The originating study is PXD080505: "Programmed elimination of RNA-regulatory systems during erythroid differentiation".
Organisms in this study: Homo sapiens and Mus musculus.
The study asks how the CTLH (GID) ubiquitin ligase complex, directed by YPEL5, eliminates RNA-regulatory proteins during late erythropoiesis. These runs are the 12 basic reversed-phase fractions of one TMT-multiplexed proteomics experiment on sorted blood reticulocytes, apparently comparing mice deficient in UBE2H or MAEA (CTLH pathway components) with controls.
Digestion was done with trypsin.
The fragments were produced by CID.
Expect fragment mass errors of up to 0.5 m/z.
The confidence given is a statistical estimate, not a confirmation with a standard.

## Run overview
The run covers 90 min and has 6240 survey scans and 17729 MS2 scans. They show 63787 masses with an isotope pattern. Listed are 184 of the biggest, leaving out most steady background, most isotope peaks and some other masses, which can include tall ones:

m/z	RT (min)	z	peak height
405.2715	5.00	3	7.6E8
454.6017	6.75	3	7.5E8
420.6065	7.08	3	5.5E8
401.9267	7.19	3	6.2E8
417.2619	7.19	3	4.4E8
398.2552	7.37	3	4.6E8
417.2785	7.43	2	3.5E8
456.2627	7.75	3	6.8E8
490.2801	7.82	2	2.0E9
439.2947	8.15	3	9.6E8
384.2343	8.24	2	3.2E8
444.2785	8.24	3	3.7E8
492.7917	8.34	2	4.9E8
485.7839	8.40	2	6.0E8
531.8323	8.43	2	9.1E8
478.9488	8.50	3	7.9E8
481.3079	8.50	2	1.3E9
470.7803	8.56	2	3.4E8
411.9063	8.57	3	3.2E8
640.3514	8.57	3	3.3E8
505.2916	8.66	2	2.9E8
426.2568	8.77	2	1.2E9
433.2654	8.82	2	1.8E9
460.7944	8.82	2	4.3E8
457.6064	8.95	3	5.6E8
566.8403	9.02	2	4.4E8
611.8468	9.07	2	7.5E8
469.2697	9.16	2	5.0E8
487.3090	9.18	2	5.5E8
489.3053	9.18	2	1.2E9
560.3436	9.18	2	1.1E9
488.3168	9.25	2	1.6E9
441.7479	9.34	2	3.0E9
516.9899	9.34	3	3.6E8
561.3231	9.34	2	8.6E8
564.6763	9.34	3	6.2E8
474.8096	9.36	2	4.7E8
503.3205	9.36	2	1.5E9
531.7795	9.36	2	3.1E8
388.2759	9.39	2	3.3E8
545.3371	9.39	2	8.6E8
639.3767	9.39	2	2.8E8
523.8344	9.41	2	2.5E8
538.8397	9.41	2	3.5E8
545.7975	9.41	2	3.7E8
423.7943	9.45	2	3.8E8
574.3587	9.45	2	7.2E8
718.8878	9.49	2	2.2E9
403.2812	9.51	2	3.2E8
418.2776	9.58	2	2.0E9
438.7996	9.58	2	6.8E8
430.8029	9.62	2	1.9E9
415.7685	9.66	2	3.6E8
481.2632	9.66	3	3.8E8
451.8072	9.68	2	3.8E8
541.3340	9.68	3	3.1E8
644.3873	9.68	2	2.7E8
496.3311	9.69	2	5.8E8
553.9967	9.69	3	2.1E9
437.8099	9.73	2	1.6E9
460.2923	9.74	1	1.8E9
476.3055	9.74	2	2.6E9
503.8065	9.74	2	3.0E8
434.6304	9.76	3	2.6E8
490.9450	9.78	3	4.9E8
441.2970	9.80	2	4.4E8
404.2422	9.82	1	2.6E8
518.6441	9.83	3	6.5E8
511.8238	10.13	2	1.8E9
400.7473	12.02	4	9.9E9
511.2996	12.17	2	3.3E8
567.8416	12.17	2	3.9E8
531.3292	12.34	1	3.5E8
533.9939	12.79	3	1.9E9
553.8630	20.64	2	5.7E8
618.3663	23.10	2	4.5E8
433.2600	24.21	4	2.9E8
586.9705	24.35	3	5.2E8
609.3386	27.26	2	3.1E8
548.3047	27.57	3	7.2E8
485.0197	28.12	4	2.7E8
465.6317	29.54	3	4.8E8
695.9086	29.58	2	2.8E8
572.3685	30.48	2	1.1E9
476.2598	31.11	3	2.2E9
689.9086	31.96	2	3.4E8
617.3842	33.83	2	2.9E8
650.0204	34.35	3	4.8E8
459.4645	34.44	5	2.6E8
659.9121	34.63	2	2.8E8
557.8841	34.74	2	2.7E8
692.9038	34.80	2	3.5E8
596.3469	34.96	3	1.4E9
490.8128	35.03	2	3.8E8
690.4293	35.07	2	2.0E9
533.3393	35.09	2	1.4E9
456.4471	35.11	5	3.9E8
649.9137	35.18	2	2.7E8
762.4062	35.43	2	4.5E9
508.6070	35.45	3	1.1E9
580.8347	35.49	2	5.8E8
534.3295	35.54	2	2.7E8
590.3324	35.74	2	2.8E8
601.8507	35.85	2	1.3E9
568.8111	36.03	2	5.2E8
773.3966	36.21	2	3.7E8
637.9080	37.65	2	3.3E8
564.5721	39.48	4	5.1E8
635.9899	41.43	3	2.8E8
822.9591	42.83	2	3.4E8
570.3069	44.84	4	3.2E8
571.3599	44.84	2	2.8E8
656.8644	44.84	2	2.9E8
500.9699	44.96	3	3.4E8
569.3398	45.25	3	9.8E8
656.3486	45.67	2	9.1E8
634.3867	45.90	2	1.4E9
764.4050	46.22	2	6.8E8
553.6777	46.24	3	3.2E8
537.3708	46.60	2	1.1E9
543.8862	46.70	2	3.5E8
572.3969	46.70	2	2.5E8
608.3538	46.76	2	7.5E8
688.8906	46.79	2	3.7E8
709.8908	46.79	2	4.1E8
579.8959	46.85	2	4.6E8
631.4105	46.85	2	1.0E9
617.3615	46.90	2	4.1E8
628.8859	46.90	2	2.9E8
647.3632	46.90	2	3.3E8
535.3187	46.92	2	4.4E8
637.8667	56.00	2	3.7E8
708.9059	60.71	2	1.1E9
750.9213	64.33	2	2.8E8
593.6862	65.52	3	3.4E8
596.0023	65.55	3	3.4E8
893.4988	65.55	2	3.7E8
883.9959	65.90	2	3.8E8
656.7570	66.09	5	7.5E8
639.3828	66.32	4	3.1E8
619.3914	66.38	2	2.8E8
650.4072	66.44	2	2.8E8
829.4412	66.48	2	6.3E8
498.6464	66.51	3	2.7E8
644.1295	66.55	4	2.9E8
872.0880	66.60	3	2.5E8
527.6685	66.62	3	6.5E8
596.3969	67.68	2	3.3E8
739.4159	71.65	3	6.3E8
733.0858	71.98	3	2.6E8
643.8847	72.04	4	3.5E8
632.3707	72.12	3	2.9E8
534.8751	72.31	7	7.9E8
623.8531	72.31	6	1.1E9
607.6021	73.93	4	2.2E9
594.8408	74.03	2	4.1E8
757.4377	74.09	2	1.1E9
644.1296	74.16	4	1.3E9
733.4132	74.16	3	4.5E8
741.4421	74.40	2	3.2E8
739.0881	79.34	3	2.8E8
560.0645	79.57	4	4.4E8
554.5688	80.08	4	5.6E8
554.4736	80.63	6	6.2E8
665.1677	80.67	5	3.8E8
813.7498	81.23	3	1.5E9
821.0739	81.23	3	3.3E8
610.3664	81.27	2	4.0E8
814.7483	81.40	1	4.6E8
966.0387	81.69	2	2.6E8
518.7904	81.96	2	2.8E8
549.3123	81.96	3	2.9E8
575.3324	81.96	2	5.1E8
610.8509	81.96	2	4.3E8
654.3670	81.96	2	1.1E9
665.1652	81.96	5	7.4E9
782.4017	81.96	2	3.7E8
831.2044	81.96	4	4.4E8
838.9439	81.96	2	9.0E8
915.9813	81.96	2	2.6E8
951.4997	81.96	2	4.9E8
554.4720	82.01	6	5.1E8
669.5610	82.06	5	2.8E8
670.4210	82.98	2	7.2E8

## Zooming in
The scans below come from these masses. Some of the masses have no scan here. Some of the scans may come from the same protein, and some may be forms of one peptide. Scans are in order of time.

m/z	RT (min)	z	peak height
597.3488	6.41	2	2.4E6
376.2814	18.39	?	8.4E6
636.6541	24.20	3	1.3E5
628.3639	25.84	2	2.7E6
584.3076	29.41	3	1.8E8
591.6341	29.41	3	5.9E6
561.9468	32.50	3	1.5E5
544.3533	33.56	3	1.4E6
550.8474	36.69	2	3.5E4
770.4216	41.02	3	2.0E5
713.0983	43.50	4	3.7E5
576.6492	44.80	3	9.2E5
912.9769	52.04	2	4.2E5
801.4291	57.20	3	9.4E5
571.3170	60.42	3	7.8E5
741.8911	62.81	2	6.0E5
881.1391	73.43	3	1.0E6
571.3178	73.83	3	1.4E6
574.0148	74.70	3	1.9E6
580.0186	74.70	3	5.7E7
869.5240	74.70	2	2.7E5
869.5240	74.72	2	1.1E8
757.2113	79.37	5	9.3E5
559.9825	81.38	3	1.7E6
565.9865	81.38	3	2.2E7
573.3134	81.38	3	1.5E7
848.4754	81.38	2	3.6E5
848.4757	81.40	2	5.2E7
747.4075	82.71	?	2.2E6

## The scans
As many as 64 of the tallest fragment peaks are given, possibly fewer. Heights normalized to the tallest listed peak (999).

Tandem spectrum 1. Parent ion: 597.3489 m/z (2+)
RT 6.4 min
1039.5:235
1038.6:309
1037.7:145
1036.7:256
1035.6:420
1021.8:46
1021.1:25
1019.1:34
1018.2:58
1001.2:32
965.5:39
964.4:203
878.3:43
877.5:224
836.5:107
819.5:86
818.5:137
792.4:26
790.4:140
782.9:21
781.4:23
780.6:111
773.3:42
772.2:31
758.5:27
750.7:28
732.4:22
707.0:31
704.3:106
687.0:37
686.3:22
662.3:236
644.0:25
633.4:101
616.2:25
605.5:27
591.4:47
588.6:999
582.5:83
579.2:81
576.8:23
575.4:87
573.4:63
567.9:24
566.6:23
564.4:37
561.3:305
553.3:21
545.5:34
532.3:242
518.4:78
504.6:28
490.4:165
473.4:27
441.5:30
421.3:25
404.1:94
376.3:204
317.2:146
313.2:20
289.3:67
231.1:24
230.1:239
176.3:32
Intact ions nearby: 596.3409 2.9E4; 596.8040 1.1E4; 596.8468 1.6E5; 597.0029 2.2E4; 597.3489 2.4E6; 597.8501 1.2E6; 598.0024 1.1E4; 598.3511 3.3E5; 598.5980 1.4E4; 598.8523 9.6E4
Peptide: [TMT6plex]-SSQTANK[TMT6plex]
How sure: 99%
Alternative assignments: none found
What each peak is: 289.3 (a(1)); 317.2 (b(1)); 376.3 (y(1)); 404.1 (b(2)); 490.4 (y(2)); 532.3 (b(3)); 561.3 (y(3)); 588.6 (parent-18^2+); 633.4 (b(4)); 662.3 (y(4)); 686.3 (b(5)-18); 704.3 (b(5)); 773.3 (y(5)-17); 790.4 (y(5)); 818.5 (b(6)); 819.5 (b(6) 13C); 877.5 (y(6)); 878.3 (y(6) 13C)

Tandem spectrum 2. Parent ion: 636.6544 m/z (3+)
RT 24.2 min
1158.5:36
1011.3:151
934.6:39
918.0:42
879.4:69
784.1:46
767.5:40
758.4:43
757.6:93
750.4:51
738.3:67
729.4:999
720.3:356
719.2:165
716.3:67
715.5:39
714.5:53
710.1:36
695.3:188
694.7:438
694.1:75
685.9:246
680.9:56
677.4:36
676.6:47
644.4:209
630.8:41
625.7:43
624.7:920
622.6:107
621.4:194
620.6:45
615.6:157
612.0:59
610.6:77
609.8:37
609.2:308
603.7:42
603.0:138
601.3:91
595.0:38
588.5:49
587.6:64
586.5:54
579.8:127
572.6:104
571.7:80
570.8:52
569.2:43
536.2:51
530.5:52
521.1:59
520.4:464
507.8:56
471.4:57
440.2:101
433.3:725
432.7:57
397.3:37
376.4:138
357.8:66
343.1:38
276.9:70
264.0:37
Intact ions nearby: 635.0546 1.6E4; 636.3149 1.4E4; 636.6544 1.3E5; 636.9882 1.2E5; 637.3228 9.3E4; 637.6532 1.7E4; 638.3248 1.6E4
Peptide: [TMT6plex]-LQTM[Oxidation]YEM[Oxidation]ETSGK[TMT6plex]
How sure: 99%
Alternative assignments: none found
What each peak is: 376.4 (y(1)); 433.3 (y(2)); 440.2 (y(6)-18^2+); 471.4 (b(2)); 520.4 (y(3)); 572.6 (b(3)); 579.8 (b(7)^2+); 621.4 (y(4)); 644.4 (b(8)^2+); 685.9 (b(9)-18^2+); 694.7 (b(9)^2+); 719.2 (b(4) or y(10)^2+); 729.4 (b(10)-18^2+); 750.4 (y(5)); 1158.5 (b(7))

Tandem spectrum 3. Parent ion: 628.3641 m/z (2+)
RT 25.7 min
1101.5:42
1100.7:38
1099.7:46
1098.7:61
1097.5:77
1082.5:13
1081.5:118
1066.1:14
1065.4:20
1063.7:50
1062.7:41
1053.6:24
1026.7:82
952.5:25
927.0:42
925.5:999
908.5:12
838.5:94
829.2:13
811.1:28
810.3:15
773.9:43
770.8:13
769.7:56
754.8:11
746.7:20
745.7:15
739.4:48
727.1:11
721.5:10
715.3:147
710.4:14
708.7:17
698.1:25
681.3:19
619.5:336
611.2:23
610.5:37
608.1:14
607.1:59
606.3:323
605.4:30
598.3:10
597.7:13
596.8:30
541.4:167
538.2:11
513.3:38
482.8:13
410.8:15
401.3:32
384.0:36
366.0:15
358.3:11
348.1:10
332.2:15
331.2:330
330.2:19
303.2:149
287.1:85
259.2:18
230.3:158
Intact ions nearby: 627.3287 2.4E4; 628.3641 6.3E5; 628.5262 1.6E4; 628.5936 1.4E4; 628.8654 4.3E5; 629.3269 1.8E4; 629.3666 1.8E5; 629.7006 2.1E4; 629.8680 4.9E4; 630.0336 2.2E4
Peptide: [TMT6plex]-TPLPTVNER
How sure: 98%
Alternative assignments: none found
What each peak is: 287.1 (y(2)-17); 303.2 (a(1)); 331.2 (b(1)); 401.3 (y(3)-17); 513.3 (a(3)); 541.4 (b(3)); 619.5 (parent-18^2+); 715.3 (y(6)); 739.4 (b(5)); 838.5 (b(6)); 925.5 (y(8)); 952.5 (b(7)); 1053.6 (a(8)); 1063.7 (b(8)-18); 1081.5 (b(8)); 1082.5 (b(8) 13C)

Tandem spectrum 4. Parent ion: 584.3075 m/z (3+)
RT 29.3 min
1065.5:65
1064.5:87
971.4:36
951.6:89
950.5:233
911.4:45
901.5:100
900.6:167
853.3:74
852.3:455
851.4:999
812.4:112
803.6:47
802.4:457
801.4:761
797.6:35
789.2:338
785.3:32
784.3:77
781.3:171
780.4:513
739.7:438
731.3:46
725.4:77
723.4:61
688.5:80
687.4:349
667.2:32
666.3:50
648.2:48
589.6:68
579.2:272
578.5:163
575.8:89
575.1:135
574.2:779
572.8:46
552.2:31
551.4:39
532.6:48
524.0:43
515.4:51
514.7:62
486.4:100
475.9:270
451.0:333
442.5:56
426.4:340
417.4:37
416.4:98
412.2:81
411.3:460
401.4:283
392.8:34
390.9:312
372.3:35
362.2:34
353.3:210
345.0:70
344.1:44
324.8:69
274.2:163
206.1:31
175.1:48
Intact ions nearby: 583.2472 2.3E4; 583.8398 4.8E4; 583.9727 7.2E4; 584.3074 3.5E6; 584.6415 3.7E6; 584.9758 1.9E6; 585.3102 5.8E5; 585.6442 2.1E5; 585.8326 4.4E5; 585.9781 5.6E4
Peptide: [TMT6plex]-DAYSGGAVNLYHVR
How sure: 99%
Alternative assignments: none found
What each peak is: 175.1 (y(1)); 274.2 (y(2)); 401.4 (y(6)^2+); 411.3 (y(3)); 412.2 (y(3) 13C); 426.4 (b(7)^2+); 451.0 (y(7)^2+); 475.9 (b(8)^2+); 486.4 (y(8)^2+); 524.0 (b(9)-18^2+); 551.4 (a(3)); 574.2 (y(4)); 575.1 (y(4) 13C); 579.2 (b(3)); 589.6 (b(10)^2+); 666.3 (b(4)); 687.4 (y(5)); 688.5 (y(5) 13C); 723.4 (b(5)); 739.7 (b(12)^2+); 780.4 (b(6)); 781.3 (b(6) 13C); 789.2 (b(13)^2+); 801.4 (y(6)); 802.4 (y(6) 13C); 851.4 (b(7)); 852.3 (b(7) 13C); 900.6 (y(7)); 901.5 (y(7) 13C); 950.5 (b(8)); 951.6 (b(8) 13C); 971.4 (y(8)); 1064.5 (b(9)); 1065.5 (b(9) 13C)

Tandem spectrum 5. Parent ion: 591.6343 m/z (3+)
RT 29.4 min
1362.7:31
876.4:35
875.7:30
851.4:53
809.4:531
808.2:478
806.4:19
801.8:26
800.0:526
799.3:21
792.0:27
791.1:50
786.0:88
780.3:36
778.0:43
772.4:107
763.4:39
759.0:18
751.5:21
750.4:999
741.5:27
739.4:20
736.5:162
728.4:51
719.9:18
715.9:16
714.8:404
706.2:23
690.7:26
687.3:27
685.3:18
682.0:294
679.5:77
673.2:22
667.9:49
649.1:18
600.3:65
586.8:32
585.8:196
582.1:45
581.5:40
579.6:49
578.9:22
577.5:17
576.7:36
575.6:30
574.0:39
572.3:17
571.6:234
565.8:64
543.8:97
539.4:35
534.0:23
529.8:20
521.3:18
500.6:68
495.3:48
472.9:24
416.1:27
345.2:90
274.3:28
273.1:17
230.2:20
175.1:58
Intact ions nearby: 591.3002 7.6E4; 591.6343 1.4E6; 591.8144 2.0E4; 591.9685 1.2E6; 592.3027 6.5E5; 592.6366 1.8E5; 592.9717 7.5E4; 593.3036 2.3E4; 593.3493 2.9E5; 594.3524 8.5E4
Peptide: unknown

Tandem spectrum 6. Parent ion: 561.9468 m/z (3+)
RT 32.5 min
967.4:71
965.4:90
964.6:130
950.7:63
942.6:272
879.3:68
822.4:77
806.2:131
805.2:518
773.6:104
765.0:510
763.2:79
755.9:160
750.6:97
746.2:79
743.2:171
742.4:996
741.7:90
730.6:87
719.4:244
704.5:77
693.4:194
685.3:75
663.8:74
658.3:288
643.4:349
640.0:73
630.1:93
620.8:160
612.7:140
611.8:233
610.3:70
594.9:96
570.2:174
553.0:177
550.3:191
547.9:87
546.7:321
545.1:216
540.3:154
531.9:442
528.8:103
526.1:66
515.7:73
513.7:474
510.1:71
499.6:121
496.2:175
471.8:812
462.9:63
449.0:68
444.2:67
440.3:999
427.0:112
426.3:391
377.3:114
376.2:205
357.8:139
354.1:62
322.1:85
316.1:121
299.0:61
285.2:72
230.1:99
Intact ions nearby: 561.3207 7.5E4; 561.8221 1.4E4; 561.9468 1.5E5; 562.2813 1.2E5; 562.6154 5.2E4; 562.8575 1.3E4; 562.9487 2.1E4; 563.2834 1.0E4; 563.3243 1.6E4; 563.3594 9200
Peptide: [TMT6plex]-EHFVHFLTQC[Carbamidomethyl]H
How sure: 99%
Alternative assignments: none found
What each peak is: 316.1 (y(2)); 322.1 (b(3)^2+); 440.3 (b(5)^2+); 444.2 (y(3)); 471.8 (y(7)^2+); 496.2 (b(2)); 513.7 (b(6)^2+); 545.1 (y(4)); 570.2 (b(7)^2+); 594.9 (y(9)^2+); 620.8 (b(8)^2+); 643.4 (b(3)); 658.3 (y(5)); 742.4 (b(4)); 743.2 (b(4) 13C); 755.9 (b(10)-18^2+); 765.0 (b(10)^2+); 805.2 (y(6)); 806.2 (y(6) 13C); 879.3 (b(5))

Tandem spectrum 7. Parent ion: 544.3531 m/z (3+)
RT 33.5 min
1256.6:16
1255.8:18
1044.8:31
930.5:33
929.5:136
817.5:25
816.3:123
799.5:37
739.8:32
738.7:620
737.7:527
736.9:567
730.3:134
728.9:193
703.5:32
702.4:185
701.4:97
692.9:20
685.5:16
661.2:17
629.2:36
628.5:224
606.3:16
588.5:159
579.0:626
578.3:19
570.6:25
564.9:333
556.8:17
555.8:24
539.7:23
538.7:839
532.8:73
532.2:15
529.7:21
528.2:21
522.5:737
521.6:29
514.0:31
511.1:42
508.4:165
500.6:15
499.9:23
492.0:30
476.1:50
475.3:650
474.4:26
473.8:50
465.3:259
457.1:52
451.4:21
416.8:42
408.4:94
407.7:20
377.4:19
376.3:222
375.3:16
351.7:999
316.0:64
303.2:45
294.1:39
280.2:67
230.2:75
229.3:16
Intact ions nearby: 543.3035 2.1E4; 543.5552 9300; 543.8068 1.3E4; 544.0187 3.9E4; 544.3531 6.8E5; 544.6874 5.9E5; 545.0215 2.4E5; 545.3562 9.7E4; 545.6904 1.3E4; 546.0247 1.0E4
Peptide: [TMT6plex]-K[TMT6plex]DINNIVK[TMT6plex]
How sure: 99%
Alternative assignments: none found
What each peak is: 351.7 (y(4)^2+ or b(2)^2+); 376.3 (y(1)); 377.4 (y(1) 13C); 408.4 (b(3)^2+); 465.3 (y(6)^2+ or b(4)^2+); 475.3 (y(2)); 476.1 (y(2) 13C); 522.5 (b(5)^2+); 538.7 (parent-18^3+); 579.0 (b(6)^2+); 588.5 (y(3)); 628.5 (b(7)^2+); 702.4 (b(2) or y(4)); 816.3 (y(5)); 817.5 (y(5) 13C); 929.5 (y(6) or b(4)); 1255.8 (b(7))

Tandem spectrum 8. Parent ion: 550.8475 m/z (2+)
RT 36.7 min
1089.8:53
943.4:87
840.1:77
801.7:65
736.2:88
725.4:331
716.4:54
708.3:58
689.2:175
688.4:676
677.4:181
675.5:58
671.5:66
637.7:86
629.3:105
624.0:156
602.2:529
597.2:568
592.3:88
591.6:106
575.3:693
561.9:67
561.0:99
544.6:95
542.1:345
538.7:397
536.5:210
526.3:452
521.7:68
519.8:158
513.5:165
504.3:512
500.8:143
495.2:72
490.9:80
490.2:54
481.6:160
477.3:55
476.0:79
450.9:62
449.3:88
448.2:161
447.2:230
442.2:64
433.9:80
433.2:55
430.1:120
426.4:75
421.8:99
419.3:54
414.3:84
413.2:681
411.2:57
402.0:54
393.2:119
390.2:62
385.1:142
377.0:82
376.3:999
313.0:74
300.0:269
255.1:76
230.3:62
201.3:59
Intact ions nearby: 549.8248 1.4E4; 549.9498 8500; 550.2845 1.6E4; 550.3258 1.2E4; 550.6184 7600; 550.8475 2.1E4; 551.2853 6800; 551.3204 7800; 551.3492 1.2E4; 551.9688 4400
Peptide: DLAIIAQK[TMT6plex]
How sure: 98%
Alternative assignments: none found
What each peak is: 300.0 (b(3)); 376.3 (y(1)); 413.2 (b(4)); 414.3 (b(4) 13C); 504.3 (y(2)); 526.3 (b(5)); 542.1 (parent-18^2+); 575.3 (y(3)); 597.2 (b(6)); 671.5 (y(4)-17); 688.4 (y(4)); 689.2 (y(4) 13C); 708.3 (b(7)-17); 725.4 (b(7))

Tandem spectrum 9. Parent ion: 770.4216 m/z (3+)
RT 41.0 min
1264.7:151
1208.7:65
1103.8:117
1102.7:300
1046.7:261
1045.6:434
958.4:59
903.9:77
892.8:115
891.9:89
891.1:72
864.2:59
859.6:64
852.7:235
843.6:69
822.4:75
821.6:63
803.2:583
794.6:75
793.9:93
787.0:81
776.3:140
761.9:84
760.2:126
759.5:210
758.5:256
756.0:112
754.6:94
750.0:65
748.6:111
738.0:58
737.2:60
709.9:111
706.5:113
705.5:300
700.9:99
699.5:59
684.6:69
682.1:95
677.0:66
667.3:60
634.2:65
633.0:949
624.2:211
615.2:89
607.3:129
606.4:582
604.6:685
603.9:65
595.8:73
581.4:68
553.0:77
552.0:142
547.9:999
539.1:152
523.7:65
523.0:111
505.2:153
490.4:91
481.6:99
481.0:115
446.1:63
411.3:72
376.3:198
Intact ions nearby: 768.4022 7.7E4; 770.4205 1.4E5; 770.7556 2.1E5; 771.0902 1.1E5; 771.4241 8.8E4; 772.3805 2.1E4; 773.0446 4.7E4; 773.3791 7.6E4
Peptide: [TMT6plex]-VALGNHSADLGPGDAVTEK[TMT6plex]
How sure: 99%
Alternative assignments: none found
What each peak is: 376.3 (y(1)); 411.3 (b(6)^2+); 490.4 (b(8)^2+); 505.2 (y(2)); 547.9 (b(9)^2+); 552.0 (y(9)^2+); 604.6 (b(10)^2+); 606.4 (y(3)); 607.3 (y(3) 13C); 633.0 (b(11)^2+); 684.6 (b(5)); 705.5 (y(4)); 706.5 (y(4) 13C); 709.9 (b(13)^2+); 758.5 (y(5)-18 or b(14)-18^2+); 776.3 (y(5)); 793.9 (b(15)-18^2+); 803.2 (b(15)^2+); 821.6 (b(6)); 843.6 (b(16)-18^2+); 852.7 (b(16)^2+); 1045.6 (y(8)); 1046.7 (y(8) 13C); 1102.7 (y(9)); 1103.8 (y(9) 13C); 1264.7 (b(11))

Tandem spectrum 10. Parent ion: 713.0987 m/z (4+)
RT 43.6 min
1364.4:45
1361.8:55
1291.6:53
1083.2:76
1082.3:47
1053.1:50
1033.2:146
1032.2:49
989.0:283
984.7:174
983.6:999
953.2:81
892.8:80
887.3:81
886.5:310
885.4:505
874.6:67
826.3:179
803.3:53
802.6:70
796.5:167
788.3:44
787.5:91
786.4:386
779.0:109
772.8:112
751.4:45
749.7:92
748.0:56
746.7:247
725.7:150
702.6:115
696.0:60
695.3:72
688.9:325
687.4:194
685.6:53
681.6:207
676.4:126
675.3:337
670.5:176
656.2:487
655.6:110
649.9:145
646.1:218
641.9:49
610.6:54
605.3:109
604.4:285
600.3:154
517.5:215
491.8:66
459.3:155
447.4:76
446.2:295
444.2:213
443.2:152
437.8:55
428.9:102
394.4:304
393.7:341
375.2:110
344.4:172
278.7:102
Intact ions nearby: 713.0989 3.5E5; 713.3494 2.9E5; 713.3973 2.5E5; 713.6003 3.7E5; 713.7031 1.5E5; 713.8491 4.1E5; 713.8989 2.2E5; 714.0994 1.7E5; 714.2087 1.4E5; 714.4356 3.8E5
Peptide: unassigned

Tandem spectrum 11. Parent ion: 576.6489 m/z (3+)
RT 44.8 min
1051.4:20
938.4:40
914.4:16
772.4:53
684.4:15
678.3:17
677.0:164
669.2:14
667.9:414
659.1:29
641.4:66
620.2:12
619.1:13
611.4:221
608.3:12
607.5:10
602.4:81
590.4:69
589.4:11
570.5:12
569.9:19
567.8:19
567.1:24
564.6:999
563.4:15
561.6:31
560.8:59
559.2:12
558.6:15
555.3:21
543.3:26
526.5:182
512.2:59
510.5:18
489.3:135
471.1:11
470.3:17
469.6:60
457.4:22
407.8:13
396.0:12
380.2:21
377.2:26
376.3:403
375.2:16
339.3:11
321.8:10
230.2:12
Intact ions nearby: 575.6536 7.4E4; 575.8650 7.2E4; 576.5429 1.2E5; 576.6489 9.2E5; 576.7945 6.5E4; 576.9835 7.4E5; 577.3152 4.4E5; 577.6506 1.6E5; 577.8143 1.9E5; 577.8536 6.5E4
Peptide: [TMT6plex]-M[Oxidation]ALDDM[Oxidation]ISTLK[TMT6plex]
How sure: 99%
Alternative assignments: none found
What each peak is: 376.3 (y(1)); 489.3 (y(2)); 526.5 (b(7)^2+); 543.3 (b(3)-18); 560.8 (b(8)-18^2+); 590.4 (y(3)); 611.4 (b(9)-18^2+); 667.9 (b(10)-18^2+); 677.0 (b(10)^2+); 938.4 (b(6)); 1051.4 (b(7))

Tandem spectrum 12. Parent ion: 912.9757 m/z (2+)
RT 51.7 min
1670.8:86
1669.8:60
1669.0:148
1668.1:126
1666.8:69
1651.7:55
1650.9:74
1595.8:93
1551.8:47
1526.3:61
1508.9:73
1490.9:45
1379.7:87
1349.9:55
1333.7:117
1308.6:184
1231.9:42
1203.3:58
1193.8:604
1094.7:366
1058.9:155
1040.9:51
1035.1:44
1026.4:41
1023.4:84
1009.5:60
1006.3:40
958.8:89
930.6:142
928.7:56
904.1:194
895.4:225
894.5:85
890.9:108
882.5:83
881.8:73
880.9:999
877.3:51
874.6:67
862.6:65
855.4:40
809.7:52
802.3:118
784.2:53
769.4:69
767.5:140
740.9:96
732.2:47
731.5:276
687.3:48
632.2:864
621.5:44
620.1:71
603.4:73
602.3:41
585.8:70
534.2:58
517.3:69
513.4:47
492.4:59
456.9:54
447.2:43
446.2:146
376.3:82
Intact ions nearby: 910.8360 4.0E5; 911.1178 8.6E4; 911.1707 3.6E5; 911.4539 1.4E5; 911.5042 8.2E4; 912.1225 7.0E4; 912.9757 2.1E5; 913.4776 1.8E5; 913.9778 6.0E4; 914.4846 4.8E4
Peptide: [TMT6plex]-SEADVAQQFQFAVR
How sure: 99%
Alternative assignments: none found
What each peak is: 446.2 (b(2)); 447.2 (b(2) 13C); 492.4 (y(4)); 517.3 (b(3)); 602.3 (y(5)-18); 632.2 (b(4)); 731.5 (b(5)); 767.5 (y(6)); 802.3 (b(6)); 895.4 (y(7)); 904.1 (parent-18^2+); 930.6 (b(7)); 1023.4 (y(8)); 1094.7 (y(9)); 1193.8 (y(10)); 1308.6 (y(11)); 1333.7 (b(10)); 1379.7 (y(12)); 1490.9 (y(13)-18); 1508.9 (y(13)); 1551.8 (b(12)); 1650.9 (b(13))

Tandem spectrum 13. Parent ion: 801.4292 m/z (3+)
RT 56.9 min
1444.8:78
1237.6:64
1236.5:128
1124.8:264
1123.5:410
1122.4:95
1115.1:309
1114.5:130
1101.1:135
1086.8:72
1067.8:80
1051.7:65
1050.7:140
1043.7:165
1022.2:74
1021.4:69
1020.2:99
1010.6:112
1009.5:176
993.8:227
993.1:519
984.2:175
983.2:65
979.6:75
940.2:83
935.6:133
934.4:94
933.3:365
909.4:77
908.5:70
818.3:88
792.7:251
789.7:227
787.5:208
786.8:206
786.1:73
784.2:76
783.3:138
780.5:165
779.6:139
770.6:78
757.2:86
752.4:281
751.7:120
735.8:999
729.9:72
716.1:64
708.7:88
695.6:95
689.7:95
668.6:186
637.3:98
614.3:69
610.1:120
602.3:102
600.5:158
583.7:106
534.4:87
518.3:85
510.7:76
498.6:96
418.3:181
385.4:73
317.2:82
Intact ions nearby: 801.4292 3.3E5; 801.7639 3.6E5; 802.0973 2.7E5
Peptide: [TMT6plex]-STPSSEDSSEVAALSALRPLR
How sure: 99%
Alternative assignments: none found
What each peak is: 317.2 (b(1)); 385.4 (y(3)); 418.3 (b(2)); 510.7 (b(8)^2+); 534.4 (y(10)^2+); 602.3 (b(4)); 637.3 (y(5)-17); 668.6 (b(11)^2+); 735.8 (y(14)^2+); 792.7 (y(15)^2+); 818.3 (b(6)); 908.5 (y(8)-17); 933.3 (b(7)); 934.4 (b(7) 13C); 935.6 (y(18)-18^2+); 979.6 (y(9)-17); 984.2 (y(19)-18^2+); 993.1 (y(19)^2+); 1009.5 (b(18)^2+); 1043.7 (y(20)^2+); 1067.8 (y(10)); 1114.5 (b(20)^2+); 1236.5 (b(10)); 1237.6 (b(10) 13C)

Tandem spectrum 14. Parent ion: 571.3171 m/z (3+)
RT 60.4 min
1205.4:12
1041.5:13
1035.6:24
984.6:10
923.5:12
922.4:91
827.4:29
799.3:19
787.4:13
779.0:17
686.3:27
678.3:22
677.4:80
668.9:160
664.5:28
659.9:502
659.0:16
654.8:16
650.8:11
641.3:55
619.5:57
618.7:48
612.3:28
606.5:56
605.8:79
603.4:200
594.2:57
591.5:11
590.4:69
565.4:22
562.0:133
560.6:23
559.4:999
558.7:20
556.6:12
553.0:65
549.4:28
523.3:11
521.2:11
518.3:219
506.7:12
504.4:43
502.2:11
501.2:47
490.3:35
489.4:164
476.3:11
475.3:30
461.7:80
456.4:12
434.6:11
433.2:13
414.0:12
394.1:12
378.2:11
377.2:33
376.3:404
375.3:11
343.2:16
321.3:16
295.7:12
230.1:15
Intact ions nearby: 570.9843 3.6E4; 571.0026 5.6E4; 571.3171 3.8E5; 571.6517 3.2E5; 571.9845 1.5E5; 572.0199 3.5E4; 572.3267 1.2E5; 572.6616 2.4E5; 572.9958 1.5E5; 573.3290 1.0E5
Against scan 11, this peptide measures about 16.00 Da lighter. Shared peaks include scan 11's y(1), y(2) and y(3). Moved by the same mass, divided by the ion's charge: scan 11's b(6) to 922.4, b(10)^2+ to 668.9.
Peptide: [TMT6plex]-MALDDM[Oxidation]ISTLK[TMT6plex]
How sure: 95%
Alternative assignments: none found
What each peak is: 376.3 (y(1)); 377.2 (y(1) 13C); 461.7 (b(6)^2+); 489.4 (y(2)); 490.3 (y(2) 13C); 562.0 (b(8)^2+); 565.4 (parent-18^3+); 590.4 (y(3)); 591.5 (y(3) 13C); 603.4 (b(9)-18^2+); 612.3 (b(9)^2+); 641.3 (y(9)^2+); 659.9 (b(10)-18^2+); 668.9 (b(10)^2+); 677.4 (y(4)); 678.3 (y(4) 13C); 922.4 (b(6)); 923.5 (b(6) 13C)

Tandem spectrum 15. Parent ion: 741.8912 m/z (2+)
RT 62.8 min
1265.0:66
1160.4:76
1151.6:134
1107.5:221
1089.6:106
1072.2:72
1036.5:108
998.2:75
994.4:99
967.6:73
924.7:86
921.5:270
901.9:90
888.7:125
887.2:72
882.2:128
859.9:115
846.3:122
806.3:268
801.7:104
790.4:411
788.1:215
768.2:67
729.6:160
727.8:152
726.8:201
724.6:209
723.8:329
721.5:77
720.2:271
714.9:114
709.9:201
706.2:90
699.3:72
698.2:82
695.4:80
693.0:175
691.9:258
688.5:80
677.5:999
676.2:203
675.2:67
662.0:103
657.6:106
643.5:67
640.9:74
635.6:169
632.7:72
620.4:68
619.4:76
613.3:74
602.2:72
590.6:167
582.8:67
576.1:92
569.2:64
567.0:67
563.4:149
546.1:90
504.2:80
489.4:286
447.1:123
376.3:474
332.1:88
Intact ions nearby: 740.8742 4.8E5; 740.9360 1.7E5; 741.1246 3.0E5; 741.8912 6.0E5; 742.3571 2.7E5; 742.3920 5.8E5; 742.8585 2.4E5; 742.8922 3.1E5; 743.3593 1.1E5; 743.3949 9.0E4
Relative to scan 14, the neutral mass is about 229.16 Da lighter. Shared peaks include that scan's y(1), y(2), y(3) and y(4).
Peptide: M[Oxidation]ALDDMISTLK[TMT6plex]
How sure: 99%
Alternative assignments: none found
What each peak is: 332.1 (b(3)); 376.3 (y(1)); 447.1 (b(4)); 489.4 (y(2)); 590.6 (y(3)); 632.7 (y(9)^2+); 675.2 (b(6)-18); 677.5 (y(4)); 790.4 (y(5)); 806.3 (b(7)); 921.5 (y(6)); 994.4 (b(9)); 1036.5 (y(7)); 1089.6 (b(10)-18); 1107.5 (b(10)); 1151.6 (y(8))

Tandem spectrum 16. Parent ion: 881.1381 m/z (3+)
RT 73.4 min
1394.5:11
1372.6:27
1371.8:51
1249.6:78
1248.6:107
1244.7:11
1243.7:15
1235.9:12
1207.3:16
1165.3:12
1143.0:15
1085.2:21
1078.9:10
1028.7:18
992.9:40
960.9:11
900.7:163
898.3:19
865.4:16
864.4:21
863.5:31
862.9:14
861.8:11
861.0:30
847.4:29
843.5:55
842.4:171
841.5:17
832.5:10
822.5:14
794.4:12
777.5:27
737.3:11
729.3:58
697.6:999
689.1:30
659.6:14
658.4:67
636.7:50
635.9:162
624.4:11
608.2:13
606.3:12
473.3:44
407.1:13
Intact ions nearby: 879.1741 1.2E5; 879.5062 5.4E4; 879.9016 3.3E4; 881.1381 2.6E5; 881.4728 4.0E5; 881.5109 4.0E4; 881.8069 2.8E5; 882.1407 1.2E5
Peptide: [TMT6plex]-QGQDAIPPPDPGEQIFNLPK[TMT6plex] + a sodium ion in place of a proton (+21.982 Da) (site open)
How sure: 40%
Alternative assignments: none found
What each peak is: 473.3 (y(2)); 658.4 (b(4)); 659.6 (b(4) 13C); 697.6 (y(10)^2+); 729.3 (b(5)); 777.5 (b(13)^2+); 842.4 (b(6)); 843.5 (b(6) 13C); 847.4 (y(5)); 900.7 (y(14)^2+); 1085.2 (b(18)^2+); 1248.6 (b(10)); 1249.6 (b(10) 13C)

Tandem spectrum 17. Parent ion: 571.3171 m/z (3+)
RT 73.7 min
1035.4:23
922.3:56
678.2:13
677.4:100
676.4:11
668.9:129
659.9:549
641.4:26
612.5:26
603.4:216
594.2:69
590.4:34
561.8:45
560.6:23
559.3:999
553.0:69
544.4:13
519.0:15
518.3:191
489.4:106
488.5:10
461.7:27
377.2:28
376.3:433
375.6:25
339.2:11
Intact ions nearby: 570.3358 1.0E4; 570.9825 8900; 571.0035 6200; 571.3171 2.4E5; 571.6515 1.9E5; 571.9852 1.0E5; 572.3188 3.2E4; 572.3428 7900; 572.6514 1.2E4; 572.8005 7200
The same precursor as scan 14, but 13 min later. A modification may sit on another residue here, which would move the fragments between the two sites. The peaks in common include that scan's b(6), b(8)^2+, b(9)^2+, y(1), y(2), y(3) and y(4).
Peptide: [TMT6plex]-M[Oxidation]ALDDMISTLK[TMT6plex]
How sure: 70%
Alternative assignments: [TMT6plex]-MALDDM[Oxidation]ISTLK[TMT6plex] - 25%
What each peak is (top candidate): 376.3 (y(1)); 489.4 (y(2)); 518.3 (b(7)^2+); 553.0 (b(8)-18^2+); 561.8 (b(8)^2+); 590.4 (y(3)); 603.4 (b(9)-18^2+); 612.5 (b(9)^2+); 659.9 (b(10)-18^2+); 676.4 (b(4)); 677.4 (y(4)); 678.2 (y(4) 13C); 922.3 (b(6)); 1035.4 (b(7))

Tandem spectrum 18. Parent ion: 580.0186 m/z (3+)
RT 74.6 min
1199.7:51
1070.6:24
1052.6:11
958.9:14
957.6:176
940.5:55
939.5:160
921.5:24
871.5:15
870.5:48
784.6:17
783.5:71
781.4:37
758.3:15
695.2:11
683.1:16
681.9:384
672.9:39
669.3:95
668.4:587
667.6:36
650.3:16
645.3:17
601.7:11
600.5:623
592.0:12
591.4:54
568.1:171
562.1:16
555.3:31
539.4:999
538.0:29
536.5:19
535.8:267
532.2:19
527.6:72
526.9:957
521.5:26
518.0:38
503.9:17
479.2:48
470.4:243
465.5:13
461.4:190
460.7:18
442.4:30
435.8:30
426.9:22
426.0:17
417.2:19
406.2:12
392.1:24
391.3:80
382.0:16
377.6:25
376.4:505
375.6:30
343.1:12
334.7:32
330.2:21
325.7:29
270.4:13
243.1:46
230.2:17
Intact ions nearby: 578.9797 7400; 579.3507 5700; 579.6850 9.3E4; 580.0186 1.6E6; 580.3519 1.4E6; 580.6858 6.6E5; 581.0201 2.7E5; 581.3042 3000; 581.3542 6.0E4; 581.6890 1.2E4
Peptide: [TMT6plex]-IVLLDSSLEYK[TMT6plex]
How sure: 99%
Alternative assignments: none found
What each peak is: 376.4 (y(1)); 391.3 (y(4)^2+); 435.8 (b(6)^2+); 442.4 (b(2)); 470.4 (b(7)-18^2+); 479.2 (b(7)^2+); 526.9 (b(8)-18^2+ or y(7)-18^2+); 535.8 (y(7)^2+ or b(8)^2+); 539.4 (y(2)); 555.3 (b(3)); 591.4 (b(9)-18^2+); 600.5 (b(9)^2+); 668.4 (y(3)); 669.3 (y(3) 13C); 672.9 (b(10)-18^2+); 681.9 (b(10)^2+); 781.4 (y(4)); 783.5 (b(5)); 784.6 (b(5) 13C); 870.5 (b(6)); 871.5 (b(6) 13C); 939.5 (b(7)-18); 940.5 (b(7)-18 13C); 957.6 (b(7)); 1199.7 (b(9))

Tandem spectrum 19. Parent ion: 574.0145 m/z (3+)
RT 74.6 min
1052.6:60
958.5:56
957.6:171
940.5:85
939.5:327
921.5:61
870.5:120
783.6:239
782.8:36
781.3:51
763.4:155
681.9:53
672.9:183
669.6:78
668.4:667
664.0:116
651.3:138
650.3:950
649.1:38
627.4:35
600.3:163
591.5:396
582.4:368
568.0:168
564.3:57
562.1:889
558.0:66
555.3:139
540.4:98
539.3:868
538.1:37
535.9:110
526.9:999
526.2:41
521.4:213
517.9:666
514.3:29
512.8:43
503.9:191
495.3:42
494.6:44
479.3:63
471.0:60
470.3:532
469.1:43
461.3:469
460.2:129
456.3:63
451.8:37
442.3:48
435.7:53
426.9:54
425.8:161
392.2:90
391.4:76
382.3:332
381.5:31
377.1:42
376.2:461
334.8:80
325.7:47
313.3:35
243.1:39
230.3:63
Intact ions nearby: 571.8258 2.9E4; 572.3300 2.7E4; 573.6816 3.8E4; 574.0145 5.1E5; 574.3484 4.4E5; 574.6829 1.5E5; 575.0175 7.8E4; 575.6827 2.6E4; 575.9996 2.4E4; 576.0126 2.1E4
Against scan 18, the neutral mass is about 18.01 Da lighter. Shared peaks include that scan's b(3), b(5), b(6), b(6)^2+, b(7), b(7)^2+, y(1) and y(2). Shifted by that mass, divided by the ion's charge: scan 18's b(9)^2+ to 591.5, b(10)^2+ to 672.9, y(3) to 650.3, y(4) to 763.4, y(4)^2+ to 382.3.
Peptide: [TMT6plex]-IVLLDSSLE[Dehydrated]YK[TMT6plex]
How sure: 90%
Alternative assignments: none found
What each peak is: 325.7 (y(3)^2+); 334.8 (b(4)^2+); 376.2 (y(1)); 377.1 (y(1) 13C); 382.3 (y(4)^2+); 392.2 (b(5)^2+); 425.8 (y(5)^2+); 435.7 (b(6)^2+); 442.3 (b(2)); 460.2 (y(6)-18^2+); 470.3 (b(7)-18^2+); 479.3 (b(7)^2+); 521.4 (y(2)-18); 526.9 (y(7)^2+); 535.9 (b(8)^2+); 539.3 (y(2)); 540.4 (y(2) 13C); 555.3 (b(3)); 568.0 (parent-18^3+); 582.4 (b(9)-18^2+); 591.5 (b(9)^2+); 650.3 (y(3)); 651.3 (y(3) 13C); 664.0 (b(10)-18^2+); 668.4 (b(4)); 669.6 (b(4) 13C); 672.9 (b(10)^2+); 763.4 (y(4)); 783.6 (b(5)); 870.5 (b(6)); 939.5 (b(7)-18); 940.5 (b(7)-18 13C); 957.6 (b(7)); 958.5 (b(7) 13C)

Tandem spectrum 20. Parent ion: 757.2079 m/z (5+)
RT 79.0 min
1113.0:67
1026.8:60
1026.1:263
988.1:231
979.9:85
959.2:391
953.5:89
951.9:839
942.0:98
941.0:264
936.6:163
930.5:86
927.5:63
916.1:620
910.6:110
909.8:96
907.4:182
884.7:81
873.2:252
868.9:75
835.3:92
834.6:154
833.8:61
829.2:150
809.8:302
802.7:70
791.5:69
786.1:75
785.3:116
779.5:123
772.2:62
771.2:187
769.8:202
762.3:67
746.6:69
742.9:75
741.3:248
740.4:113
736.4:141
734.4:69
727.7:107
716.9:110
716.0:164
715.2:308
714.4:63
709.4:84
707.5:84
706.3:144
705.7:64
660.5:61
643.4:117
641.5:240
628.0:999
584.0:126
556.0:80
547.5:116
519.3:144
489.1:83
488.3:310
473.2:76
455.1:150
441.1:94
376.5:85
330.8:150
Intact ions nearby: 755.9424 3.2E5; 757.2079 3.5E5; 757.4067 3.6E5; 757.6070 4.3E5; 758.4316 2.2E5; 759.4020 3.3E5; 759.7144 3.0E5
Peptide: [TMT6plex]-WINAGHEEDELK[TMT6plex]PFVEPELDISDQK[TMT6plex]R
How sure: 99%
Alternative assignments: none found
What each peak is: 330.8 (y(3)^2+); 488.3 (y(6)^2+); 519.3 (b(7)^2+); 584.0 (b(8)^2+); 641.5 (b(9)^2+); 643.4 (b(3)); 660.5 (y(3)); 714.4 (b(4)); 762.3 (b(11)^2+); 785.3 (b(16)^3+); 916.1 (y(19)^3+); 941.0 (b(12)^2+); 951.9 (y(14)^2+); 959.2 (y(20)^3+)

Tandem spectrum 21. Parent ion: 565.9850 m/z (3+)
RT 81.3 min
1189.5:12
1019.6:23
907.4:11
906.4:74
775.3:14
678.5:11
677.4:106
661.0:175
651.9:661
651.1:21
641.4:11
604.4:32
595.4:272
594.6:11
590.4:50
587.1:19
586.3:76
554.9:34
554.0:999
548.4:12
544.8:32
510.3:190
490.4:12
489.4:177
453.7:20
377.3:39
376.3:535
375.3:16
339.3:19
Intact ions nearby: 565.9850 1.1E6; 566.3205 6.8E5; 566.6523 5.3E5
Against scan 14, the neutral mass is about 16.00 Da lighter. Shared peaks include that scan's y(1), y(2), y(3) and y(4). Shifted by that mass, divided by the ion's charge: scan 14's b(6) to 906.4, b(6)^2+ to 453.7, b(8)^2+ to 554.0, b(9)^2+ to 604.4, b(10)^2+ to 661.0.
Peptide: [TMT6plex]-MALDDMISTLK[TMT6plex]
How sure: 99%
Alternative assignments: none found
What each peak is: 376.3 (y(1)); 377.3 (y(1) 13C); 453.7 (b(6)^2+); 489.4 (y(2)); 490.4 (y(2) 13C); 544.8 (b(8)-18^2+); 554.0 (b(8)^2+); 590.4 (y(3)); 595.4 (b(9)-18^2+); 604.4 (b(9)^2+); 651.9 (b(10)-18^2+); 661.0 (b(10)^2+); 677.4 (y(4)); 678.5 (y(4) 13C); 775.3 (b(5)); 906.4 (b(6)); 907.4 (b(6) 13C)

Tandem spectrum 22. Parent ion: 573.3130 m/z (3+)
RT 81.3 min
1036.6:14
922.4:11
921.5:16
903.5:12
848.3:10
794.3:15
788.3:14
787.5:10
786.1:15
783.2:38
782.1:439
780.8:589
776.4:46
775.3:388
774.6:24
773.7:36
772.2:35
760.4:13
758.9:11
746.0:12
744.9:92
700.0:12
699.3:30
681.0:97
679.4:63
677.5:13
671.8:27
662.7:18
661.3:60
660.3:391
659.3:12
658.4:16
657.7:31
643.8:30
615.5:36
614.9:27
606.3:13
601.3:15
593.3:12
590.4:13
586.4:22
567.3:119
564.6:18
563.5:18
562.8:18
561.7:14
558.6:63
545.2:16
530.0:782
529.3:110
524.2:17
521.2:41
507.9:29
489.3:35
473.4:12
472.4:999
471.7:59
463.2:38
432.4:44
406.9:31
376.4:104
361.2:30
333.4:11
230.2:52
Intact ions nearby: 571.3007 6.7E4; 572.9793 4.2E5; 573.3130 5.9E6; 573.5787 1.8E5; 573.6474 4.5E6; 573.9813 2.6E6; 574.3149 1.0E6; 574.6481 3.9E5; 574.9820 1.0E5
Against scan 21, the neutral mass is about 21.98 Da heavier. The peaks in common include scan 21's y(1) and y(2). Moved by the same mass, divided by the ion's charge: that scan's b(9)^2+ to 615.5, b(10)^2+ to 671.8.
Peptide: [TMT6plex]-MALDDMISTLK[TMT6plex] plus a sodium ion in place of a proton (+21.982 Da), site not determined
How sure: 90%
Alternative assignments: none found
What each peak is: 361.2 (b(1)); 376.4 (y(1)); 432.4 (b(2)); 472.4 (y(2)-17); 473.4 (y(2)-17 13C); 489.3 (y(2)); 530.0 (y(7)^2+); 567.3 (parent-18^3+); 615.5 (b(9)^2+); 643.8 (y(9)^2+); 660.3 (b(4)); 661.3 (b(4) 13C); 671.8 (b(10)^2+); 679.4 (y(10)^2+)

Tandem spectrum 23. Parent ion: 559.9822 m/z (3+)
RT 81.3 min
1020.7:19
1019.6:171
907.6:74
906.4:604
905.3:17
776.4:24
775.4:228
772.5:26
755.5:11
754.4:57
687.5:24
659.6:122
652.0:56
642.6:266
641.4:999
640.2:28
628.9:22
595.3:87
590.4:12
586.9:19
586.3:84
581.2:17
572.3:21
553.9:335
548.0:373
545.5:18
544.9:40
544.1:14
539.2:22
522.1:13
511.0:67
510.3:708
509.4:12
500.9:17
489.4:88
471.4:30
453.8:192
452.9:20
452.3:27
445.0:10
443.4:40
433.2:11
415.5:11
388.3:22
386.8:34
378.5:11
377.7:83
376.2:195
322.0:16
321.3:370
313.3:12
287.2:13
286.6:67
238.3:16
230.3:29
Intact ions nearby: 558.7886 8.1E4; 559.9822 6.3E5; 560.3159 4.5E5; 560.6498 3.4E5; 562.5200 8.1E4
Compared with scan 21, this peptide measures about 18.01 Da lighter. Recurring here: that scan's b(5), b(6), b(6)^2+, y(1) and y(2). Moved by the same mass, divided by the ion's charge: that scan's b(9)^2+ to 595.3, b(10)^2+ to 652.0, y(3) to 572.3.
Peptide: [TMT6plex]-MALDDMIST[Dehydrated]LK[TMT6plex]
How sure: 60%
Alternative assignments: [TMT6plex]-MALDDMIS[Dehydrated]TLK[TMT6plex] - 30%
What each peak is (top candidate): 286.6 (y(3)^2+); 376.2 (y(1)); 377.7 (y(5)-18^2+); 386.8 (y(5)^2+); 388.3 (b(5)^2+); 443.4 (y(6)-18^2+); 452.3 (y(6)^2+); 453.8 (b(6)^2+); 471.4 (y(2)-18); 489.4 (y(2)); 544.9 (b(8)-18^2+); 572.3 (y(3)); 586.3 (b(9)-18^2+); 595.3 (b(9)^2+); 641.4 (y(4)-18); 652.0 (b(10)^2+); 659.6 (y(10)^2+ or y(4)); 772.5 (y(5)); 775.4 (b(5)); 776.4 (b(5) 13C); 906.4 (b(6)); 907.6 (b(6) 13C); 1019.6 (b(7)); 1020.7 (b(7) 13C)

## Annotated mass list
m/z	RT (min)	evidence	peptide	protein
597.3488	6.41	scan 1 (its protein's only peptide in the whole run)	[TMT6plex]-SSQTANK[TMT6plex]	Parg (rests on one peptide)
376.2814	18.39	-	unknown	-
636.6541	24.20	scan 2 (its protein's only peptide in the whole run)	[TMT6plex]-LQTM[Oxidation]YEM[Oxidation]ETSGK[TMT6plex]	Slc25a15 (rests on one peptide)
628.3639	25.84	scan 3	[TMT6plex]-TPLPTVNER	Mark3 (or a close relative)
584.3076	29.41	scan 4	[TMT6plex]-DAYSGGAVNLYHVR	Psmb5
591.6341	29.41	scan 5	unknown	-
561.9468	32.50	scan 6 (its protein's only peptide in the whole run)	[TMT6plex]-EHFVHFLTQC[Carbamidomethyl]H	Igbp1 (rests on one peptide)
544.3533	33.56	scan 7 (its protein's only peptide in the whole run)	[TMT6plex]-K[TMT6plex]DINNIVK[TMT6plex]	Cops7b (rests on one peptide)
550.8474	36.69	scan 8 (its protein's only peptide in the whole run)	DLAIIAQK[TMT6plex]	As3mt (rests on one peptide)
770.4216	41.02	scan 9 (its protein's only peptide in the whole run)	[TMT6plex]-VALGNHSADLGPGDAVTEK[TMT6plex]	Lyst (rests on one peptide)
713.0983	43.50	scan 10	unknown	-
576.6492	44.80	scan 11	[TMT6plex]-M[Oxidation]ALDDM[Oxidation]ISTLK[TMT6plex]	Cct3
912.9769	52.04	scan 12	[TMT6plex]-SEADVAQQFQFAVR	Tubgcp3
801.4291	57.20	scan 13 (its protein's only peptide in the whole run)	[TMT6plex]-STPSSEDSSEVAALSALRPLR	Cdan1 (rests on one peptide)
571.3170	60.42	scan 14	[TMT6plex]-MALDDM[Oxidation]ISTLK[TMT6plex]	Cct3
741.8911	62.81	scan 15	M[Oxidation]ALDDMISTLK[TMT6plex]	Cct3
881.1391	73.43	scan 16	[TMT6plex]-QGQDAIPPPDPGEQIFNLPK[TMT6plex] with a sodium ion in place of a proton (+21.982 Da); the site is not settled (only a guess)	Mapre2, if the peptide is right
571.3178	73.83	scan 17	[TMT6plex]-M[Oxidation]ALDDMISTLK[TMT6plex] (site uncertain)	Cct3
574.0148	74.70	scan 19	[TMT6plex]-IVLLDSSLE[Dehydrated]YK[TMT6plex]	Cct3
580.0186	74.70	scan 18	[TMT6plex]-IVLLDSSLEYK[TMT6plex]	Cct3
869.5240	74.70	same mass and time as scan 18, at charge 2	[TMT6plex]-IVLLDSSLEYK[TMT6plex]	Cct3
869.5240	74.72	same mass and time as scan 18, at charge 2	[TMT6plex]-IVLLDSSLEYK[TMT6plex]	Cct3
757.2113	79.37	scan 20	[TMT6plex]-WINAGHEEDELK[TMT6plex]PFVEPELDISDQK[TMT6plex]R	Mark3
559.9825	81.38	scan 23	[TMT6plex]-MALDDMIST[Dehydrated]LK[TMT6plex] (site uncertain)	Cct3
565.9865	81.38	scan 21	[TMT6plex]-MALDDMISTLK[TMT6plex]	Cct3
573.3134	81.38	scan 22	[TMT6plex]-MALDDMISTLK[TMT6plex] with a sodium ion in place of a proton (+21.982 Da); the site is not settled	Cct3
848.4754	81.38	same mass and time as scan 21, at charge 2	[TMT6plex]-MALDDMISTLK[TMT6plex]	Cct3
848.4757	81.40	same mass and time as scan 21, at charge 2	[TMT6plex]-MALDDMISTLK[TMT6plex]	Cct3
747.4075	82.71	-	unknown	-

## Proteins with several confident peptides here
- Scans 3 and 20: 2 peptides of MAP/microtubule affinity-regulating kinase 3 (Mark3, Q03141). These scans cover residues 5-13 and 306-331 of its 753 residues. 1 of the peptides could also come from a close relative.
- Scans 11, 14, 15, 17, 18, 19, 21, 22 and 23: 2 peptides of T-complex protein 1 subunit gamma (Cct3, P80318). These scans cover residues 128-138 and 238-248 of its 545 residues.